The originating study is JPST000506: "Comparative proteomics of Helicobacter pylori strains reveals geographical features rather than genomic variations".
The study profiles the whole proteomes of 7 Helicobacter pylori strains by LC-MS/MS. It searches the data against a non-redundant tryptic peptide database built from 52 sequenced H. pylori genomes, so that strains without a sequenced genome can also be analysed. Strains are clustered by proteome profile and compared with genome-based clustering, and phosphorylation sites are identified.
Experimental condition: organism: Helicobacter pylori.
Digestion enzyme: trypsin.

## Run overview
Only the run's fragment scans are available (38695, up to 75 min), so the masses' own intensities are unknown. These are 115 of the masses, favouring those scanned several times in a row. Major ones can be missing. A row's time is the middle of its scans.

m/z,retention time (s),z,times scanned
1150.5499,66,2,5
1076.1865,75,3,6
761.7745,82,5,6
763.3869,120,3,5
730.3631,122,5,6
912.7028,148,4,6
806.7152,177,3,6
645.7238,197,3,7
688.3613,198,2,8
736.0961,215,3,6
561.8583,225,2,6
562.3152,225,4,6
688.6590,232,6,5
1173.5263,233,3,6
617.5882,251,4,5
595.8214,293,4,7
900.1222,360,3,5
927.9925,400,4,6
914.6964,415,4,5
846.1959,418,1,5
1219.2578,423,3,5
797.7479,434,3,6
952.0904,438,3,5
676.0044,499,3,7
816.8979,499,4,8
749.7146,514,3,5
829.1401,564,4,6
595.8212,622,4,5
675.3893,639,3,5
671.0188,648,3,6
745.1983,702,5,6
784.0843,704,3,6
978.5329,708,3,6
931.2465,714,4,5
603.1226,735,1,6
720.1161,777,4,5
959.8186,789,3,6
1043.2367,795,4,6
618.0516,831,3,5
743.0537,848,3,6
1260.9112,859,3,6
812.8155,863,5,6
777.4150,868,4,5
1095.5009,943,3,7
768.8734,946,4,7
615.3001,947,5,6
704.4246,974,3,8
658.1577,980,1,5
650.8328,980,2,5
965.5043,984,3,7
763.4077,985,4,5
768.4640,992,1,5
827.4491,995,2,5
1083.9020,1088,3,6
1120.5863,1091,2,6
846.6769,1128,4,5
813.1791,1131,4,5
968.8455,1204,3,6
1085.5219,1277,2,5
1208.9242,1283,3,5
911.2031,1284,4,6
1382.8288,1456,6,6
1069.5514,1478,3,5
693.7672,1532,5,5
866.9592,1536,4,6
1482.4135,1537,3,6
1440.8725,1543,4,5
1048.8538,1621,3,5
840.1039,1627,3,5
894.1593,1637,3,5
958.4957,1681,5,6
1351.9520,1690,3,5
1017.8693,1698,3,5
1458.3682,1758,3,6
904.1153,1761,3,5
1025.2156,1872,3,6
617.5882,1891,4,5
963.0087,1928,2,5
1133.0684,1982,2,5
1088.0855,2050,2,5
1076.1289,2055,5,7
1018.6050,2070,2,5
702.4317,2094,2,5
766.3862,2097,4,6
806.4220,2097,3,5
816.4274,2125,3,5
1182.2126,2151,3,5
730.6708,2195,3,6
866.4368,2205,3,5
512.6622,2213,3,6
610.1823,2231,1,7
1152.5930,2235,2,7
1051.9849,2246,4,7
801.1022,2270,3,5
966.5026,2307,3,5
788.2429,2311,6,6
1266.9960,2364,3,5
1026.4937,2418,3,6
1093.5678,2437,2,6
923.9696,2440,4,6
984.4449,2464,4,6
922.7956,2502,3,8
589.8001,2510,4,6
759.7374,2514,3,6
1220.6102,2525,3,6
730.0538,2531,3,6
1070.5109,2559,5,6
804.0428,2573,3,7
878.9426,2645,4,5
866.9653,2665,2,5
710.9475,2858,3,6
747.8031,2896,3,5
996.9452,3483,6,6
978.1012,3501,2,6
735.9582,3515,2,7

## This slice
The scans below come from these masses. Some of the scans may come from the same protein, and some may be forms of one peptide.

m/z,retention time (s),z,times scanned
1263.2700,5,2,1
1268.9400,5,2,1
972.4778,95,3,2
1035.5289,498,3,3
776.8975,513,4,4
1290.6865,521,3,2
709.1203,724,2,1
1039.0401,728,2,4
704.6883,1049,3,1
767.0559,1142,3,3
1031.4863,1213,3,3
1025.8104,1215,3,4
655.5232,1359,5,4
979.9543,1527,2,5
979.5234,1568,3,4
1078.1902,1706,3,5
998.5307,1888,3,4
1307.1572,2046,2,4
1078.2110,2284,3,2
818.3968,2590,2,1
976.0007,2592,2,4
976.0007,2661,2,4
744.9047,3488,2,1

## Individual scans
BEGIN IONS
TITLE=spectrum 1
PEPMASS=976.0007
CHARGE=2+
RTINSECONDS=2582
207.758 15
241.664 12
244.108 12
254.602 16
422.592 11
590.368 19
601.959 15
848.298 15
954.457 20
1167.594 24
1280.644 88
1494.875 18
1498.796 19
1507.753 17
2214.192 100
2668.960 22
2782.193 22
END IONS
Proposed sequence: GWTVNLGGVLGGQVYDSTK 60%
Matched peaks: b2 = 244.108 | y9 = 954.457 | y13 = 1280.644 | y15 = 1507.753

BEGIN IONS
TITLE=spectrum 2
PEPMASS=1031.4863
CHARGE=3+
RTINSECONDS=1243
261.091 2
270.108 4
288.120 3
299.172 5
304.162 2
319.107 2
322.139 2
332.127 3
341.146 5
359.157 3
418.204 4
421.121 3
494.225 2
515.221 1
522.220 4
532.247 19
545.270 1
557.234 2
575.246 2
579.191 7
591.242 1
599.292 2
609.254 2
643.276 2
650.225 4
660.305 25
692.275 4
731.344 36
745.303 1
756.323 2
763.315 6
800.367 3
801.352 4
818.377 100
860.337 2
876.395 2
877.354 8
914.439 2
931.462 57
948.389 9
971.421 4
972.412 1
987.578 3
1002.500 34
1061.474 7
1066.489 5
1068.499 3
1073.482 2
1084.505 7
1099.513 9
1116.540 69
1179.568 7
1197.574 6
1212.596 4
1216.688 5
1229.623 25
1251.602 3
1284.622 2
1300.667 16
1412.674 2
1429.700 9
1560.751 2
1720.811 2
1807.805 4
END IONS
Proposed sequence: AESAYSFNTLIASC[+57.0215]M[+15.9949]EALNALSAQNNER selected as M+1 90%
Matched peaks: b3-H2O = 270.108 | b3 = 288.120 | internal-ALN = 299.172 | y2 = 304.162 | internal-ASC[+57.0215] = 319.107 | y5-NH3(2+) = 322.139 | b4-H2O = 341.146 | b4 = 359.157 | y3 = 418.204 | a5 = 494.225 | y4-NH3 = 515.221 | b5 = 522.220 | y4 = 532.247 | b6-H2O = 591.242 | b6 = 609.254 | y5-NH3 = 643.276 | y5 = 660.305 | y6 = 731.344 | b7 = 756.323 | y7-H2O = 800.367 | y7-NH3 = 801.352 | y7 = 818.377 | y8-NH3 = 914.439 | y8 = 931.462 | b9 = 971.421 | y9 = 1002.500 | b10-H2O = 1066.489 | b10 = 1084.505 | y10-NH3 = 1099.513 | y10 = 1116.540 | b11-H2O = 1179.568 | b11 = 1197.574 | y11-NH3 = 1212.596 | y11 = 1229.623 | b12-NH3 = 1251.602 | y12 = 1300.667 | y13-NH3 = 1412.674 | y13 = 1429.700

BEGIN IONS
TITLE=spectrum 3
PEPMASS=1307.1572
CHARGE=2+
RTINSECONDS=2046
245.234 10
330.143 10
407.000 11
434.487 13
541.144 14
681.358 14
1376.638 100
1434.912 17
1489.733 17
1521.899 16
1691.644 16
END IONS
Proposed sequence: LGIYYALC[+57.0215]GLLPEFNNEIAWEK 60%
Matched peaks: b6 = 681.358 | y11 = 1376.638 | y12 = 1489.733

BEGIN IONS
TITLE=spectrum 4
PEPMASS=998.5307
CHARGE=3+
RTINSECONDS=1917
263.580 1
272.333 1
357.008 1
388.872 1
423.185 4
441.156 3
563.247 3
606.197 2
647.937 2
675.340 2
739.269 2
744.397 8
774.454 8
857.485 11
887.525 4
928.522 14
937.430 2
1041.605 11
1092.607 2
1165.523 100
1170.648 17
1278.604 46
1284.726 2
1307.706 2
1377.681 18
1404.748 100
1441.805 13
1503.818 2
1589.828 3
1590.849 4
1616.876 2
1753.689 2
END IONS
Proposed sequence: RH[+57.0215]GGDEDLLDIVLVPGAYELPFILER 10% or [+57.0215]-RHGGDEDLLDIVLVPGAYELPFILER 10% or [+57.0215]-RHGGDEDLLDLVLVPGAYELPFILER 10%
Matched peaks (top candidate): y6 = 774.454 | y7 = 887.525 | b8 = 937.430 | b10 = 1165.523 | b11 = 1278.604 | y11 = 1307.706 | b12 = 1377.681 | y12 = 1404.748 | y13 = 1503.818 | b14 = 1589.828 | y14 = 1616.876

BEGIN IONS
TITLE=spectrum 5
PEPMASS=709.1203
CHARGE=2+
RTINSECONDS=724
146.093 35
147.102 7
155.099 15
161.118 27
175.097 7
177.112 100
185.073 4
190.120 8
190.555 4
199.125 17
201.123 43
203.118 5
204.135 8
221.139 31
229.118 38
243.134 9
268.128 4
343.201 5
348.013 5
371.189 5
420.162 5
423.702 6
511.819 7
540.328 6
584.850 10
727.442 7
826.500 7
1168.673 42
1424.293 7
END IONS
Proposed sequence: no reliable match

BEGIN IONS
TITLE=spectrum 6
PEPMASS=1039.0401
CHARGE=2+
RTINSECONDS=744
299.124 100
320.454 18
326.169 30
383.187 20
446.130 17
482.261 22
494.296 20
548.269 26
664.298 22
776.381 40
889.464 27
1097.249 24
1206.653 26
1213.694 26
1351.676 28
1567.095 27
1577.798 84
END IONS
Proposed sequence: ETLGVIEEGLFLLDSDAQK 90%
Matched peaks: b3-H2O = 326.169 | b5-H2O = 482.261 | y5 = 548.269 | y7 = 776.381 | y8 = 889.464 | y14 = 1577.798

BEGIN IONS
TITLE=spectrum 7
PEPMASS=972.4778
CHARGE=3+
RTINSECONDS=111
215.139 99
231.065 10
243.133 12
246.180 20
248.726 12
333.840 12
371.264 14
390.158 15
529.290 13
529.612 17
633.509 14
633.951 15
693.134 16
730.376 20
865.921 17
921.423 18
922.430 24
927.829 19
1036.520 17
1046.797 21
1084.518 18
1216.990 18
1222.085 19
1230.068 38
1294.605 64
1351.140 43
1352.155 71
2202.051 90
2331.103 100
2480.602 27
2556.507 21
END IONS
Proposed sequence: TIIEQEMDLLFRNDLYSMQAEEVK 90%
Matched peaks: b2 = 215.139 | internal-IE = 243.133 | y2 = 246.180 | y8 = 921.423 | y9 = 1084.518 | y20(2+) = 1230.068 | y21(2+) = 1294.605 | y22(2+) = 1351.140 | y18 = 2202.051 | y19 = 2331.103

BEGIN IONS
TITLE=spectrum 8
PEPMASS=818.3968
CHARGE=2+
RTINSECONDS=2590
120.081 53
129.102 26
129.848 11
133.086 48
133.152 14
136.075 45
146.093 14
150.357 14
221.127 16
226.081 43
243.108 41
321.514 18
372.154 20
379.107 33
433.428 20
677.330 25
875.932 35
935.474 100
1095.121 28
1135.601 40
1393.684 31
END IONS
Proposed sequence: NQEESLEFELELR 90%
Matched peaks: Imm-F = 120.081 | b2-NH3 = 226.081 | b2 = 243.108 | b3 = 372.154 | y7 = 935.474 | y9 = 1135.601 | y11 = 1393.684

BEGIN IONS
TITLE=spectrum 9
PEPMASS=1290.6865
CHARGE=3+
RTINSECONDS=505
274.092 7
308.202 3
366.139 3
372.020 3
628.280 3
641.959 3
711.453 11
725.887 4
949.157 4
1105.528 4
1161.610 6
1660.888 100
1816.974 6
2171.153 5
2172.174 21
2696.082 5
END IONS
Proposed sequence: LVESFDDAAILNNLLAPSAVGVPITC[+57.0215]YQNIITGPRK 60%
Matched peaks: y12(2+) = 725.887 | y14 = 1660.888 | y16 = 1816.974 | y20 = 2171.153

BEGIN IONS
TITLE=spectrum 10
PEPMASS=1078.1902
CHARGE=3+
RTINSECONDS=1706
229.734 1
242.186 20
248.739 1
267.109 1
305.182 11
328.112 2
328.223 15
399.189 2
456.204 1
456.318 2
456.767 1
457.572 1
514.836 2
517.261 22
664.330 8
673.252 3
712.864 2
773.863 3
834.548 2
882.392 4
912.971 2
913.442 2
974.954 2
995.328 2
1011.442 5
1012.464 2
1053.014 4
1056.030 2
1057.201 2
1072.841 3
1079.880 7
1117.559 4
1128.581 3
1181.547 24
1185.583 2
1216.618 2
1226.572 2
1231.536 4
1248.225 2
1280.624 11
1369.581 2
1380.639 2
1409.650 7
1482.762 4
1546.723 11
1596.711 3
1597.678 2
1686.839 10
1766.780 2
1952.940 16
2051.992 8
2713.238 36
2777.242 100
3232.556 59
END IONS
Proposed sequence: TLLKPDDVMDGVASMIHEVGIEAM[+15.9949]FPDGTK 90%
Matched peaks: internal-LK = 242.186 | internal-HE = 267.109 | y3 = 305.182 | internal-PDD = 328.112 | b3 = 328.223 | b4 = 456.318 | y5 = 517.261 | y6 = 664.330 | internal-PDDVMD = 673.252 | b14-H2O(2+) = 712.864 | y14(2+) = 773.863 | y8 = 882.392 | y18(2+) = 974.954 | y9 = 1011.442 | y20(2+) = 1053.014 | y11 = 1181.547 | b11 = 1185.583 | y12-CH4SO = 1216.618 | y12 = 1280.624 | y13 = 1409.650 | y14 = 1546.723 | b16 = 1686.839 | b18 = 1952.940 | b19 = 2051.992 | y26-CH4SO = 2713.238 | y26 = 2777.242 | prec = 3232.556

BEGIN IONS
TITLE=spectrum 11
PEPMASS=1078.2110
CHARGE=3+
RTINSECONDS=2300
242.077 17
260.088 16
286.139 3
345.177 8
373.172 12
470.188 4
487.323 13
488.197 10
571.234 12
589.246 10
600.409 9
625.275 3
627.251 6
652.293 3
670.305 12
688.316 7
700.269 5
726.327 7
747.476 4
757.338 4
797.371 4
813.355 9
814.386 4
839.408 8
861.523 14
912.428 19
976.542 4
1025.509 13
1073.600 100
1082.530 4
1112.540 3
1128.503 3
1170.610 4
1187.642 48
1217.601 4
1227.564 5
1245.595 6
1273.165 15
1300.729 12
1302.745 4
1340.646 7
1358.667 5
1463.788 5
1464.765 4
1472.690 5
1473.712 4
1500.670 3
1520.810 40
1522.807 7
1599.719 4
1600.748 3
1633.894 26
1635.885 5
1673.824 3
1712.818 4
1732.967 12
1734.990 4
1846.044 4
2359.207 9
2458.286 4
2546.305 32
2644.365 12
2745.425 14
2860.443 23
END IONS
Proposed sequence: DSGLDTVSVTDC[+57.0215]HIVLGYLNPDNFLGGLIK 99%
Matched peaks: b3-H2O = 242.077 | b3 = 260.088 | internal-GLD = 286.139 | a4 = 345.177 | b4 = 373.172 | b5-H2O = 470.188 | y5 = 487.323 | b5 = 488.197 | b6-H2O = 571.234 | b6 = 589.246 | y6 = 600.409 | b7-H2O = 670.305 | b7 = 688.316 | y7 = 747.476 | b8-H2O = 757.338 | y8 = 861.523 | y9 = 976.542 | y10 = 1073.600 | y11-NH3 = 1170.610 | y11 = 1187.642 | y23(2+) = 1273.165 | y12 = 1300.729 | y13 = 1463.788 | b14 = 1500.670 | y14 = 1520.810 | b15 = 1599.719 | y15 = 1633.894 | b16 = 1712.818 | y16 = 1732.967 | y17 = 1846.044 | y21 = 2359.207 | y22 = 2458.286 | y24 = 2644.365 | y25 = 2745.425 | y26 = 2860.443

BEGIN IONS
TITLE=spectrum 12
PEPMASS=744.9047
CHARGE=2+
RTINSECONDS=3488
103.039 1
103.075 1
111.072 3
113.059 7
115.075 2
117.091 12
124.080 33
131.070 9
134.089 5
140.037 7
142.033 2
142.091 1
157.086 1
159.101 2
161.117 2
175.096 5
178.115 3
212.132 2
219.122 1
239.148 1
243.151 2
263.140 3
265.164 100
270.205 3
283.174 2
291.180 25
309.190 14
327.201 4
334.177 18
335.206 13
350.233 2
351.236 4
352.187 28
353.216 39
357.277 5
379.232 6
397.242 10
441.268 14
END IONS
Proposed sequence: KLESAQKNLENSK 60%
Matched peaks: b3-H2O = 353.216

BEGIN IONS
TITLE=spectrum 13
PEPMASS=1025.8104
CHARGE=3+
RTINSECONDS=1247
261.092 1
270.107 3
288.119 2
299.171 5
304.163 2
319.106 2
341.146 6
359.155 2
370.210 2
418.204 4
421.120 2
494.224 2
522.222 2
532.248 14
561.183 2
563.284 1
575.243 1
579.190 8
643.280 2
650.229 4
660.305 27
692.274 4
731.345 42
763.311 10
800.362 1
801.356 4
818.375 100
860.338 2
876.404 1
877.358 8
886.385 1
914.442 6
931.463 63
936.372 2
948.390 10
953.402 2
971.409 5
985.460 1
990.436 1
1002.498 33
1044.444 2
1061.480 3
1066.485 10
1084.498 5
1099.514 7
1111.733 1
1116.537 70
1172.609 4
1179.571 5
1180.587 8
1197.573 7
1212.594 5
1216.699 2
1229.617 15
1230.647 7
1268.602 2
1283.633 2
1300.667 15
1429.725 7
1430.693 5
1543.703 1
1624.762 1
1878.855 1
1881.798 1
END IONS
Proposed sequence: AESAYSFNTLIASC[+57.0215]MEALNALSAQNNER 99%
Matched peaks: internal-ME = 261.092 | b3-H2O = 270.107 | b3 = 288.119 | internal-ALN = 299.171 | y2 = 304.163 | internal-ASC[+57.0215] = 319.106 | b4-H2O = 341.146 | b4 = 359.155 | internal-ALNA = 370.210 | y3 = 418.204 | internal-C[+57.0215]ME = 421.120 | a5 = 494.224 | b5 = 522.222 | y4 = 532.248 | y5-NH3 = 643.280 | y5 = 660.305 | y6 = 731.345 | y7-H2O = 800.362 | y7-NH3 = 801.356 | y7 = 818.375 | y8-NH3 = 914.442 | y8 = 931.463 | b9-H2O = 953.402 | b9 = 971.409 | y9-NH3 = 985.460 | y9 = 1002.498 | b10-H2O = 1066.485 | b10 = 1084.498 | y10-NH3 = 1099.514 | y10 = 1116.537 | b11-H2O = 1179.571 | b11 = 1197.573 | y11-NH3 = 1212.594 | y11 = 1229.617 | b12 = 1268.602 | y12-NH3 = 1283.633 | y12 = 1300.667 | y13 = 1429.725 | y14-NH3 = 1543.703 | y17 = 1878.855

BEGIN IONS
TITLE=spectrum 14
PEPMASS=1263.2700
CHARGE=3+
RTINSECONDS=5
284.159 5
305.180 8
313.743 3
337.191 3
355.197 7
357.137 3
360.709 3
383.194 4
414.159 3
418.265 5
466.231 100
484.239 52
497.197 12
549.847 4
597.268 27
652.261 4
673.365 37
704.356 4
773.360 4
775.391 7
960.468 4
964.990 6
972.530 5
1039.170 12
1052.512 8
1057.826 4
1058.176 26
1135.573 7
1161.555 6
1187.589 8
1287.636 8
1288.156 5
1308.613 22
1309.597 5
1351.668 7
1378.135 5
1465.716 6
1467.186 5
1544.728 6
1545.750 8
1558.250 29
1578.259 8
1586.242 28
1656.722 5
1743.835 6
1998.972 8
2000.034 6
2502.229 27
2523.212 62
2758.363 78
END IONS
Proposed sequence: QASVTMGPSGNGGAAGAFLDAALAQHVFNSANAGNDLSAK 90%
Matched peaks: y3 = 305.180 | y4 = 418.265 | y7 = 704.356 | y8 = 775.391 | y10 = 960.468 | y12 = 1161.555 | y23(2+) = 1187.589 | y13 = 1308.613 | y15 = 1544.728 | y17 = 1743.835 | y25 = 2502.229 | y29 = 2758.363

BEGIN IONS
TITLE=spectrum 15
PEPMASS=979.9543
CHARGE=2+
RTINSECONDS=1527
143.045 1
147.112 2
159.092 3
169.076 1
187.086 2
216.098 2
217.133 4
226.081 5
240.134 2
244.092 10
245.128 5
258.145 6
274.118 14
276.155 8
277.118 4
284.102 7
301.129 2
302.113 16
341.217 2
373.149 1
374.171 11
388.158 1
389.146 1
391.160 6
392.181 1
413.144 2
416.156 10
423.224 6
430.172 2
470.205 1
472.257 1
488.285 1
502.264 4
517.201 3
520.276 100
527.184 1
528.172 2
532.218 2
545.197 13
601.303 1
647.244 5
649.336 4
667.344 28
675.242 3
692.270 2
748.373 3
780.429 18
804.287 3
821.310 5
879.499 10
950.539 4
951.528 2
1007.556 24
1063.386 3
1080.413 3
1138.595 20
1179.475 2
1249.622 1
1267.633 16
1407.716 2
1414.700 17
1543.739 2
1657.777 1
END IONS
Proposed sequence: DWNEFEMGAVLFPFEK 99%
Matched peaks: y1 = 147.112 | Imm-W = 159.092 | internal-NE-CO = 216.098 | internal-FP-CO = 217.133 | internal-NE-H2O = 226.081 | internal-NE = 244.092 | internal-FP = 245.128 | y2-H2O = 258.145 | a2 = 274.118 | y2 = 276.155 | internal-EF = 277.118 | b2-H2O = 284.102 | internal-WN = 301.129 | b2 = 302.113 | internal-GAVL = 341.217 | internal-NEF-H2O = 373.149 | internal-PFE = 374.171 | a3 = 388.158 | internal-EMGA = 389.146 | internal-NEF = 391.160 | b3 = 416.156 | y3 = 423.224 | internal-WNE = 430.172 | y4-H2O = 502.264 | a4 = 517.201 | y4 = 520.276 | b4-H2O = 527.184 | b4-NH3 = 528.172 | b4 = 545.197 | y5-H2O = 649.336 | y5 = 667.344 | b5-NH3 = 675.242 | b5 = 692.270 | y6 = 780.429 | b6-NH3 = 804.287 | b6 = 821.310 | y7 = 879.499 | y8 = 950.539 | y9 = 1007.556 | b9-NH3 = 1063.386 | b9 = 1080.413 | y10 = 1138.595 | b10 = 1179.475 | y11-H2O = 1249.622 | y11 = 1267.633 | y12 = 1414.700 | y13 = 1543.739 | y14 = 1657.777

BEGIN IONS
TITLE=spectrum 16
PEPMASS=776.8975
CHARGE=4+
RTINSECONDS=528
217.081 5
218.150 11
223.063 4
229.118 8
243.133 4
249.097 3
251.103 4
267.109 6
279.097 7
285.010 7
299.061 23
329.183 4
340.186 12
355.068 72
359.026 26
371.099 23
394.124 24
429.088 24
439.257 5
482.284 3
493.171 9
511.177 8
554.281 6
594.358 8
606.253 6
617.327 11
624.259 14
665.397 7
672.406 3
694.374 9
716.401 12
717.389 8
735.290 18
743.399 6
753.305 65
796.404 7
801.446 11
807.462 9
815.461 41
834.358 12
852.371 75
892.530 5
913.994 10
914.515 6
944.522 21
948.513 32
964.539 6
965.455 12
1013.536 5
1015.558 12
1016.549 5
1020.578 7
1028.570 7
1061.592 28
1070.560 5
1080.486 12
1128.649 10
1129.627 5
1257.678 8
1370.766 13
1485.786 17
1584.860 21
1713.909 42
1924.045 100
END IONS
Proposed sequence: EHDELEVIDTPLEVDLEIAHLAYIEAK 99%
Matched peaks: internal-DT = 217.081 | y2 = 218.150 | internal-EV = 229.118 | internal-EL = 243.133 | b2-H2O = 249.097 | b2 = 267.109 | y3-H2O = 329.183 | internal-PLE = 340.186 | internal-PLEV = 439.257 | b4-H2O = 493.171 | b4 = 511.177 | internal-PLEVD = 554.281 | b5-H2O = 606.253 | b5 = 624.259 | y6 = 694.374 | b6-H2O = 735.290 | y13(2+) = 743.399 | b6 = 753.305 | y7 = 807.462 | b7-H2O = 834.358 | b7 = 852.371 | y16(2+) = 913.994 | y8 = 944.522 | b8 = 965.455 | y9 = 1015.558 | y19(2+) = 1070.560 | b9 = 1080.486 | y10 = 1128.649 | y11 = 1257.678 | y12 = 1370.766 | y13 = 1485.786 | y14 = 1584.860 | y15 = 1713.909 | y17 = 1924.045

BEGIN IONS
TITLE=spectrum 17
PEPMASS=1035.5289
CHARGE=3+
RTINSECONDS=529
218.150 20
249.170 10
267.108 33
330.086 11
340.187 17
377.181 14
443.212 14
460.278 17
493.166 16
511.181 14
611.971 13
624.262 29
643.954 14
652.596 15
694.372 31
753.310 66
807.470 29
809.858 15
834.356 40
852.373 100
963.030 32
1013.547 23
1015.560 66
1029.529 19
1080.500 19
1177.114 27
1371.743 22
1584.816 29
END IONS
The same neutral mass as scan 16, at another charge and at about the same time. The peaks in common include scan 16's b5, b6, b7, b9, y2, y6, y7 and y9.
Proposed sequence: EHDELEVIDTPLEVDLEIAHLAYIEAK 90%
Matched peaks: y2 = 218.150 | b2 = 267.108 | internal-PLE = 340.187 | y4 = 460.278 | b4-H2O = 493.166 | b4 = 511.181 | b5 = 624.262 | y6 = 694.372 | b6 = 753.310 | y7 = 807.470 | b7-H2O = 834.356 | b7 = 852.373 | y9 = 1015.560 | prec-H2O(3+) = 1029.529 | b9 = 1080.500

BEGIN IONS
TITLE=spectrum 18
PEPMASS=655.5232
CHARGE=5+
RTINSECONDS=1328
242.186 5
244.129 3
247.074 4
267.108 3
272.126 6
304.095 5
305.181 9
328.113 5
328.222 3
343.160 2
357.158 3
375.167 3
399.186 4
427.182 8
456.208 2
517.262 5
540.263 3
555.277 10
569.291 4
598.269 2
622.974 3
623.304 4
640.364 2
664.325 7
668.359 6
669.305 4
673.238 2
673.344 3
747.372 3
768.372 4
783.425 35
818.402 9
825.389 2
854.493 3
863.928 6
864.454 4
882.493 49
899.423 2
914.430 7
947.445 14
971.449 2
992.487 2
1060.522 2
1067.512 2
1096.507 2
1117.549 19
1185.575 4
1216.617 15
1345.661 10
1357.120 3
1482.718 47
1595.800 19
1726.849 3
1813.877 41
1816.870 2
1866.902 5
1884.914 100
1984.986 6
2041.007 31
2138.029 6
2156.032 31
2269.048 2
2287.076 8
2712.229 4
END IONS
Proposed sequence: unknown

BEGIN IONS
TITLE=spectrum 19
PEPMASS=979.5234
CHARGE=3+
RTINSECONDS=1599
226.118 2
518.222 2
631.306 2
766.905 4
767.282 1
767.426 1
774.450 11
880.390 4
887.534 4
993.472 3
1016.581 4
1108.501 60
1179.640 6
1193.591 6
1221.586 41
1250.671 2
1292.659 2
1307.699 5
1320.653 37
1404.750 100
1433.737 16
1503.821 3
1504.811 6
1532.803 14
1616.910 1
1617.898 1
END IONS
Proposed sequence: RHGGDEDLLDIVLVPGAYELPFILER 50% or RHGGDEDLLDLVLVPGAYELPFILER 50%
Mass alone cannot separate the I and L versions.
Matched peaks (top candidate): internal-PGA = 226.118 | internal-PGAYE = 518.222 | internal-PGAYEL = 631.306 | b14(2+) = 766.905 | y6 = 774.450 | b8 = 880.390 | y7 = 887.534 | b9 = 993.472 | y8 = 1016.581 | b10 = 1108.501 | y9 = 1179.640 | a11 = 1193.591 | b11 = 1221.586 | y10 = 1250.671 | a12 = 1292.659 | y11 = 1307.699 | b12 = 1320.653 | y12 = 1404.750 | b13 = 1433.737 | y13 = 1503.821 | a14 = 1504.811 | b14 = 1532.803 | y14 = 1616.910

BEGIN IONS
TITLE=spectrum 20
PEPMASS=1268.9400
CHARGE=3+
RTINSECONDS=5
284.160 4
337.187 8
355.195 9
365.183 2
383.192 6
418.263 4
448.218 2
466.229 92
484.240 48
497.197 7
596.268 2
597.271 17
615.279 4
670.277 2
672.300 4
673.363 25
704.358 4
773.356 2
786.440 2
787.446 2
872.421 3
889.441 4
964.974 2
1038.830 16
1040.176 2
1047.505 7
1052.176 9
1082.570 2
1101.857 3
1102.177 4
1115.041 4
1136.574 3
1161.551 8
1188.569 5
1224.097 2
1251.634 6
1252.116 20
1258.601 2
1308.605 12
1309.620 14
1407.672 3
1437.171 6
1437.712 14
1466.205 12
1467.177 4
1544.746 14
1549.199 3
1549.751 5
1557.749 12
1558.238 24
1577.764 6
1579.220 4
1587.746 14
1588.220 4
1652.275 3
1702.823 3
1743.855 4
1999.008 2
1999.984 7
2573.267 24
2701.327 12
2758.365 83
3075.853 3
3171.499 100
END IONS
Against scan 14, the neutral mass is about 17.01 Da heavier. The peaks in common include scan 14's y4, y7, y12, y13, y15, y17 and y29.
Proposed sequence: QASVTM[+15.9949]GPSGN[+0.9840]GGAAGAFLDAALAQHVFNSANAGNDLSAK 75% or QASVTM[+15.9949]GPSGNGGAAGAFLDAALAQHVFNSANAGNDLSAK selected as M+1 10%
Either deamidation, or the instrument picked a heavier isotope.
Matched peaks (top candidate): y4 = 418.263 | internal-VFNS = 448.218 | y7 = 704.358 | y17(2+) = 872.421 | y9 = 889.441 | y11 = 1047.505 | y12 = 1161.551 | y25(2+) = 1251.634 | y13 = 1308.605 | y13 13C = 1309.620 | y14 = 1407.672 | y30(2+) = 1437.171 | y15 = 1544.746 | y33(2+) = 1557.749 | y33(2+) 13C = 1558.238 | y34-NH3(2+) = 1577.764 | y17 = 1743.855 | y20 = 1999.008 | y26 = 2573.267 | y28 = 2701.327 | y29 = 2758.365 | y34 = 3171.499

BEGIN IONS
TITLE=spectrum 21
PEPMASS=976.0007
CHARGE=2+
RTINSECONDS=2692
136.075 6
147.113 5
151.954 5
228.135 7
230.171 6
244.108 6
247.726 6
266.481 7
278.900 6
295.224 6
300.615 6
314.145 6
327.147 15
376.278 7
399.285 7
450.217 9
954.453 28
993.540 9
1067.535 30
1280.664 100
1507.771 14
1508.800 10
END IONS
Proposed sequence: GWTVNLGGVLGGQVYDSTK 90%
Matched peaks: Imm-Y = 136.075 | y1 = 147.113 | internal-NL = 228.135 | b2 = 244.108 | b3-H2O = 327.147 | y4 = 450.217 | y9 = 954.453 | y10 = 1067.535 | y15 = 1507.771

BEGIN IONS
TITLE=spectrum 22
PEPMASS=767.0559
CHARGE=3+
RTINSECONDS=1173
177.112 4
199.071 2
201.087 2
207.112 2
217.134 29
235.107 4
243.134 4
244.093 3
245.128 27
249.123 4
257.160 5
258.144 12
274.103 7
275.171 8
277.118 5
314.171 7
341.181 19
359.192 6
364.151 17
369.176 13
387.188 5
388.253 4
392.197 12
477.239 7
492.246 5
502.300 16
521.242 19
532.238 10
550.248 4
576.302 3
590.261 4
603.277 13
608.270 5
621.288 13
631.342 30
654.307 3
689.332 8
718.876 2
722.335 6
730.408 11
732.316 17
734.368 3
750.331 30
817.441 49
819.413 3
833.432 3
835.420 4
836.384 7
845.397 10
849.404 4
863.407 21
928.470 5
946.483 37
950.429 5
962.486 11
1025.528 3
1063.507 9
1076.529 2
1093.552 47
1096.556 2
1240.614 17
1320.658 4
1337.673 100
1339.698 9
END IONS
Proposed sequence: ESGIYAEIVPFFESVENIQK 99%
Matched peaks: b2-H2O = 199.071 | internal-AE = 201.087 | internal-YA-CO = 207.112 | internal-PF-CO = 217.134 | internal-YA = 235.107 | internal-EI = 243.134 | internal-EN = 244.093 | internal-PF = 245.128 | internal-FE-CO = 249.123 | y2-H2O = 257.160 | y2-NH3 = 258.144 | b3 = 274.103 | y2 = 275.171 | internal-FE = 277.118 | internal-AEI = 314.171 | a4 = 359.192 | internal-YAE = 364.151 | b4-H2O = 369.176 | b4 = 387.188 | y3 = 388.253 | internal-PFF = 392.197 | y4 = 502.300 | internal-PFFE = 521.242 | b5-H2O = 532.238 | b5 = 550.248 | b6-H2O = 603.277 | internal-PFFES = 608.270 | b6 = 621.288 | y5 = 631.342 | y12(2+) = 718.876 | a7 = 722.335 | y6 = 730.408 | b7-H2O = 732.316 | b7 = 750.331 | y7 = 817.441 | a8 = 835.420 | b8-H2O = 845.397 | b8 = 863.407 | y8-H2O = 928.470 | y8 = 946.483 | b9 = 962.486 | y9-NH3 = 1076.529 | y9 = 1093.552 | y10 = 1240.614 | y11-NH3 = 1320.658 | y11 = 1337.673

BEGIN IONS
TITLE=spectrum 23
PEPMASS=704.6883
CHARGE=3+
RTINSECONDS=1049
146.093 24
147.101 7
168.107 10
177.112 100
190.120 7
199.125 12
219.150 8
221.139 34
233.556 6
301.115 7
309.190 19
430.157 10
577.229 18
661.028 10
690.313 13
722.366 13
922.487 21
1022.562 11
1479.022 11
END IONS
Proposed sequence: [+57.0215]-DQEFISNSIVSLGEFIEK 40%
Matched peaks: b2 = 301.115 | b3 = 430.157 | b4 = 577.229 | b5 = 690.313 | y6 = 722.366 | y8 = 922.487

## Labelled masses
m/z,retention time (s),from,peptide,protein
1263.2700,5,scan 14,QASVTMGPSGNGGAAGAFLDAALAQHVFNSANAGNDLSAK,a variant or close relative of alpB
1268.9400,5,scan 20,QASVTM[+15.9949]GPSGN[+0.9840]GGAAGAFLDAALAQHVFNSANAGNDLSAK (uncertain),a variant or close relative of alpB
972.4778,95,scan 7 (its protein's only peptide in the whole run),TIIEQEMDLLFRNDLYSMQAEEVK,a variant or close relative of tig (rests on one peptide)
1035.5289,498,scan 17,EHDELEVIDTPLEVDLEIAHLAYIEAK,3-octaprenyl-4-hydroxybenzoate carboxy-lyase (A0A1A9HBF1) (or a close relative)
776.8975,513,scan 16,EHDELEVIDTPLEVDLEIAHLAYIEAK,3-octaprenyl-4-hydroxybenzoate carboxy-lyase (A0A1A9HBF1) (or a close relative)
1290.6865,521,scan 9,LVESFDDAAILNNLLAPSAVGVPITC[+57.0215]YQNIITGPRK (uncertain),"Iron-sulfur cluster-binding protein (A0A438W3E0), if the peptide is right"
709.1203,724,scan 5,unknown,-
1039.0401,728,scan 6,ETLGVIEEGLFLLDSDAQK,Anaphase-promoting protein (A0A7Z6UYW7)
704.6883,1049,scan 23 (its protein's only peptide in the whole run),[+57.0215]-DQEFISNSIVSLGEFIEK (only a guess),"bamD, if the peptide is right (rests on one peptide)"
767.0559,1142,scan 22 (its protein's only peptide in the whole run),ESGIYAEIVPFFESVENIQK,a variant or close relative of guaA (rests on one peptide)
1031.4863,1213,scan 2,AESAYSFNTLIASC[+57.0215]M[+15.9949]EALNALSAQNNER selected as M+1,leuS
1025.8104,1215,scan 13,AESAYSFNTLIASC[+57.0215]MEALNALSAQNNER,leuS
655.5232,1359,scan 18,unknown,-
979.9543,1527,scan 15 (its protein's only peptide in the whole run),DWNEFEMGAVLFPFEK,porD (rests on one peptide)
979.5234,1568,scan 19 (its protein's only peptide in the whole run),RHGGDEDLLDIVLVPGAYELPFILER (I or L uncertain),a variant or close relative of ribH (rests on one peptide)
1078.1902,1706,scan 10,TLLKPDDVMDGVASMIHEVGIEAM[+15.9949]FPDGTK,ureA
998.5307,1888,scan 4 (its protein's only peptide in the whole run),RH[+57.0215]GGDEDLLDIVLVPGAYELPFILER (only a guess),"a variant or close relative of ribH, if the peptide is right (rests on one peptide)"
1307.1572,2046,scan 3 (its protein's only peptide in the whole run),LGIYYALC[+57.0215]GLLPEFNNEIAWEK (uncertain),"Restriction endonuclease (A0A4Y4WQ86), if the peptide is right (rests on one peptide)"
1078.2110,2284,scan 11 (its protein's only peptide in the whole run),DSGLDTVSVTDC[+57.0215]HIVLGYLNPDNFLGGLIK,Hydantoinase/oxoprolinase family protein (A0AAW8XF78) (rests on one peptide)
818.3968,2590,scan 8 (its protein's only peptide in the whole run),NQEESLEFELELR,a variant or close relative of gltA (rests on one peptide)
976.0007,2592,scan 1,GWTVNLGGVLGGQVYDSTK (uncertain),"hofC, if the peptide is right"
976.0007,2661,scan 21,GWTVNLGGVLGGQVYDSTK,hofC
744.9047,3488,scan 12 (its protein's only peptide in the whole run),KLESAQKNLENSK (uncertain),"Myosin-15 (A0AAE7PKZ4), if the peptide is right (rests on one peptide)"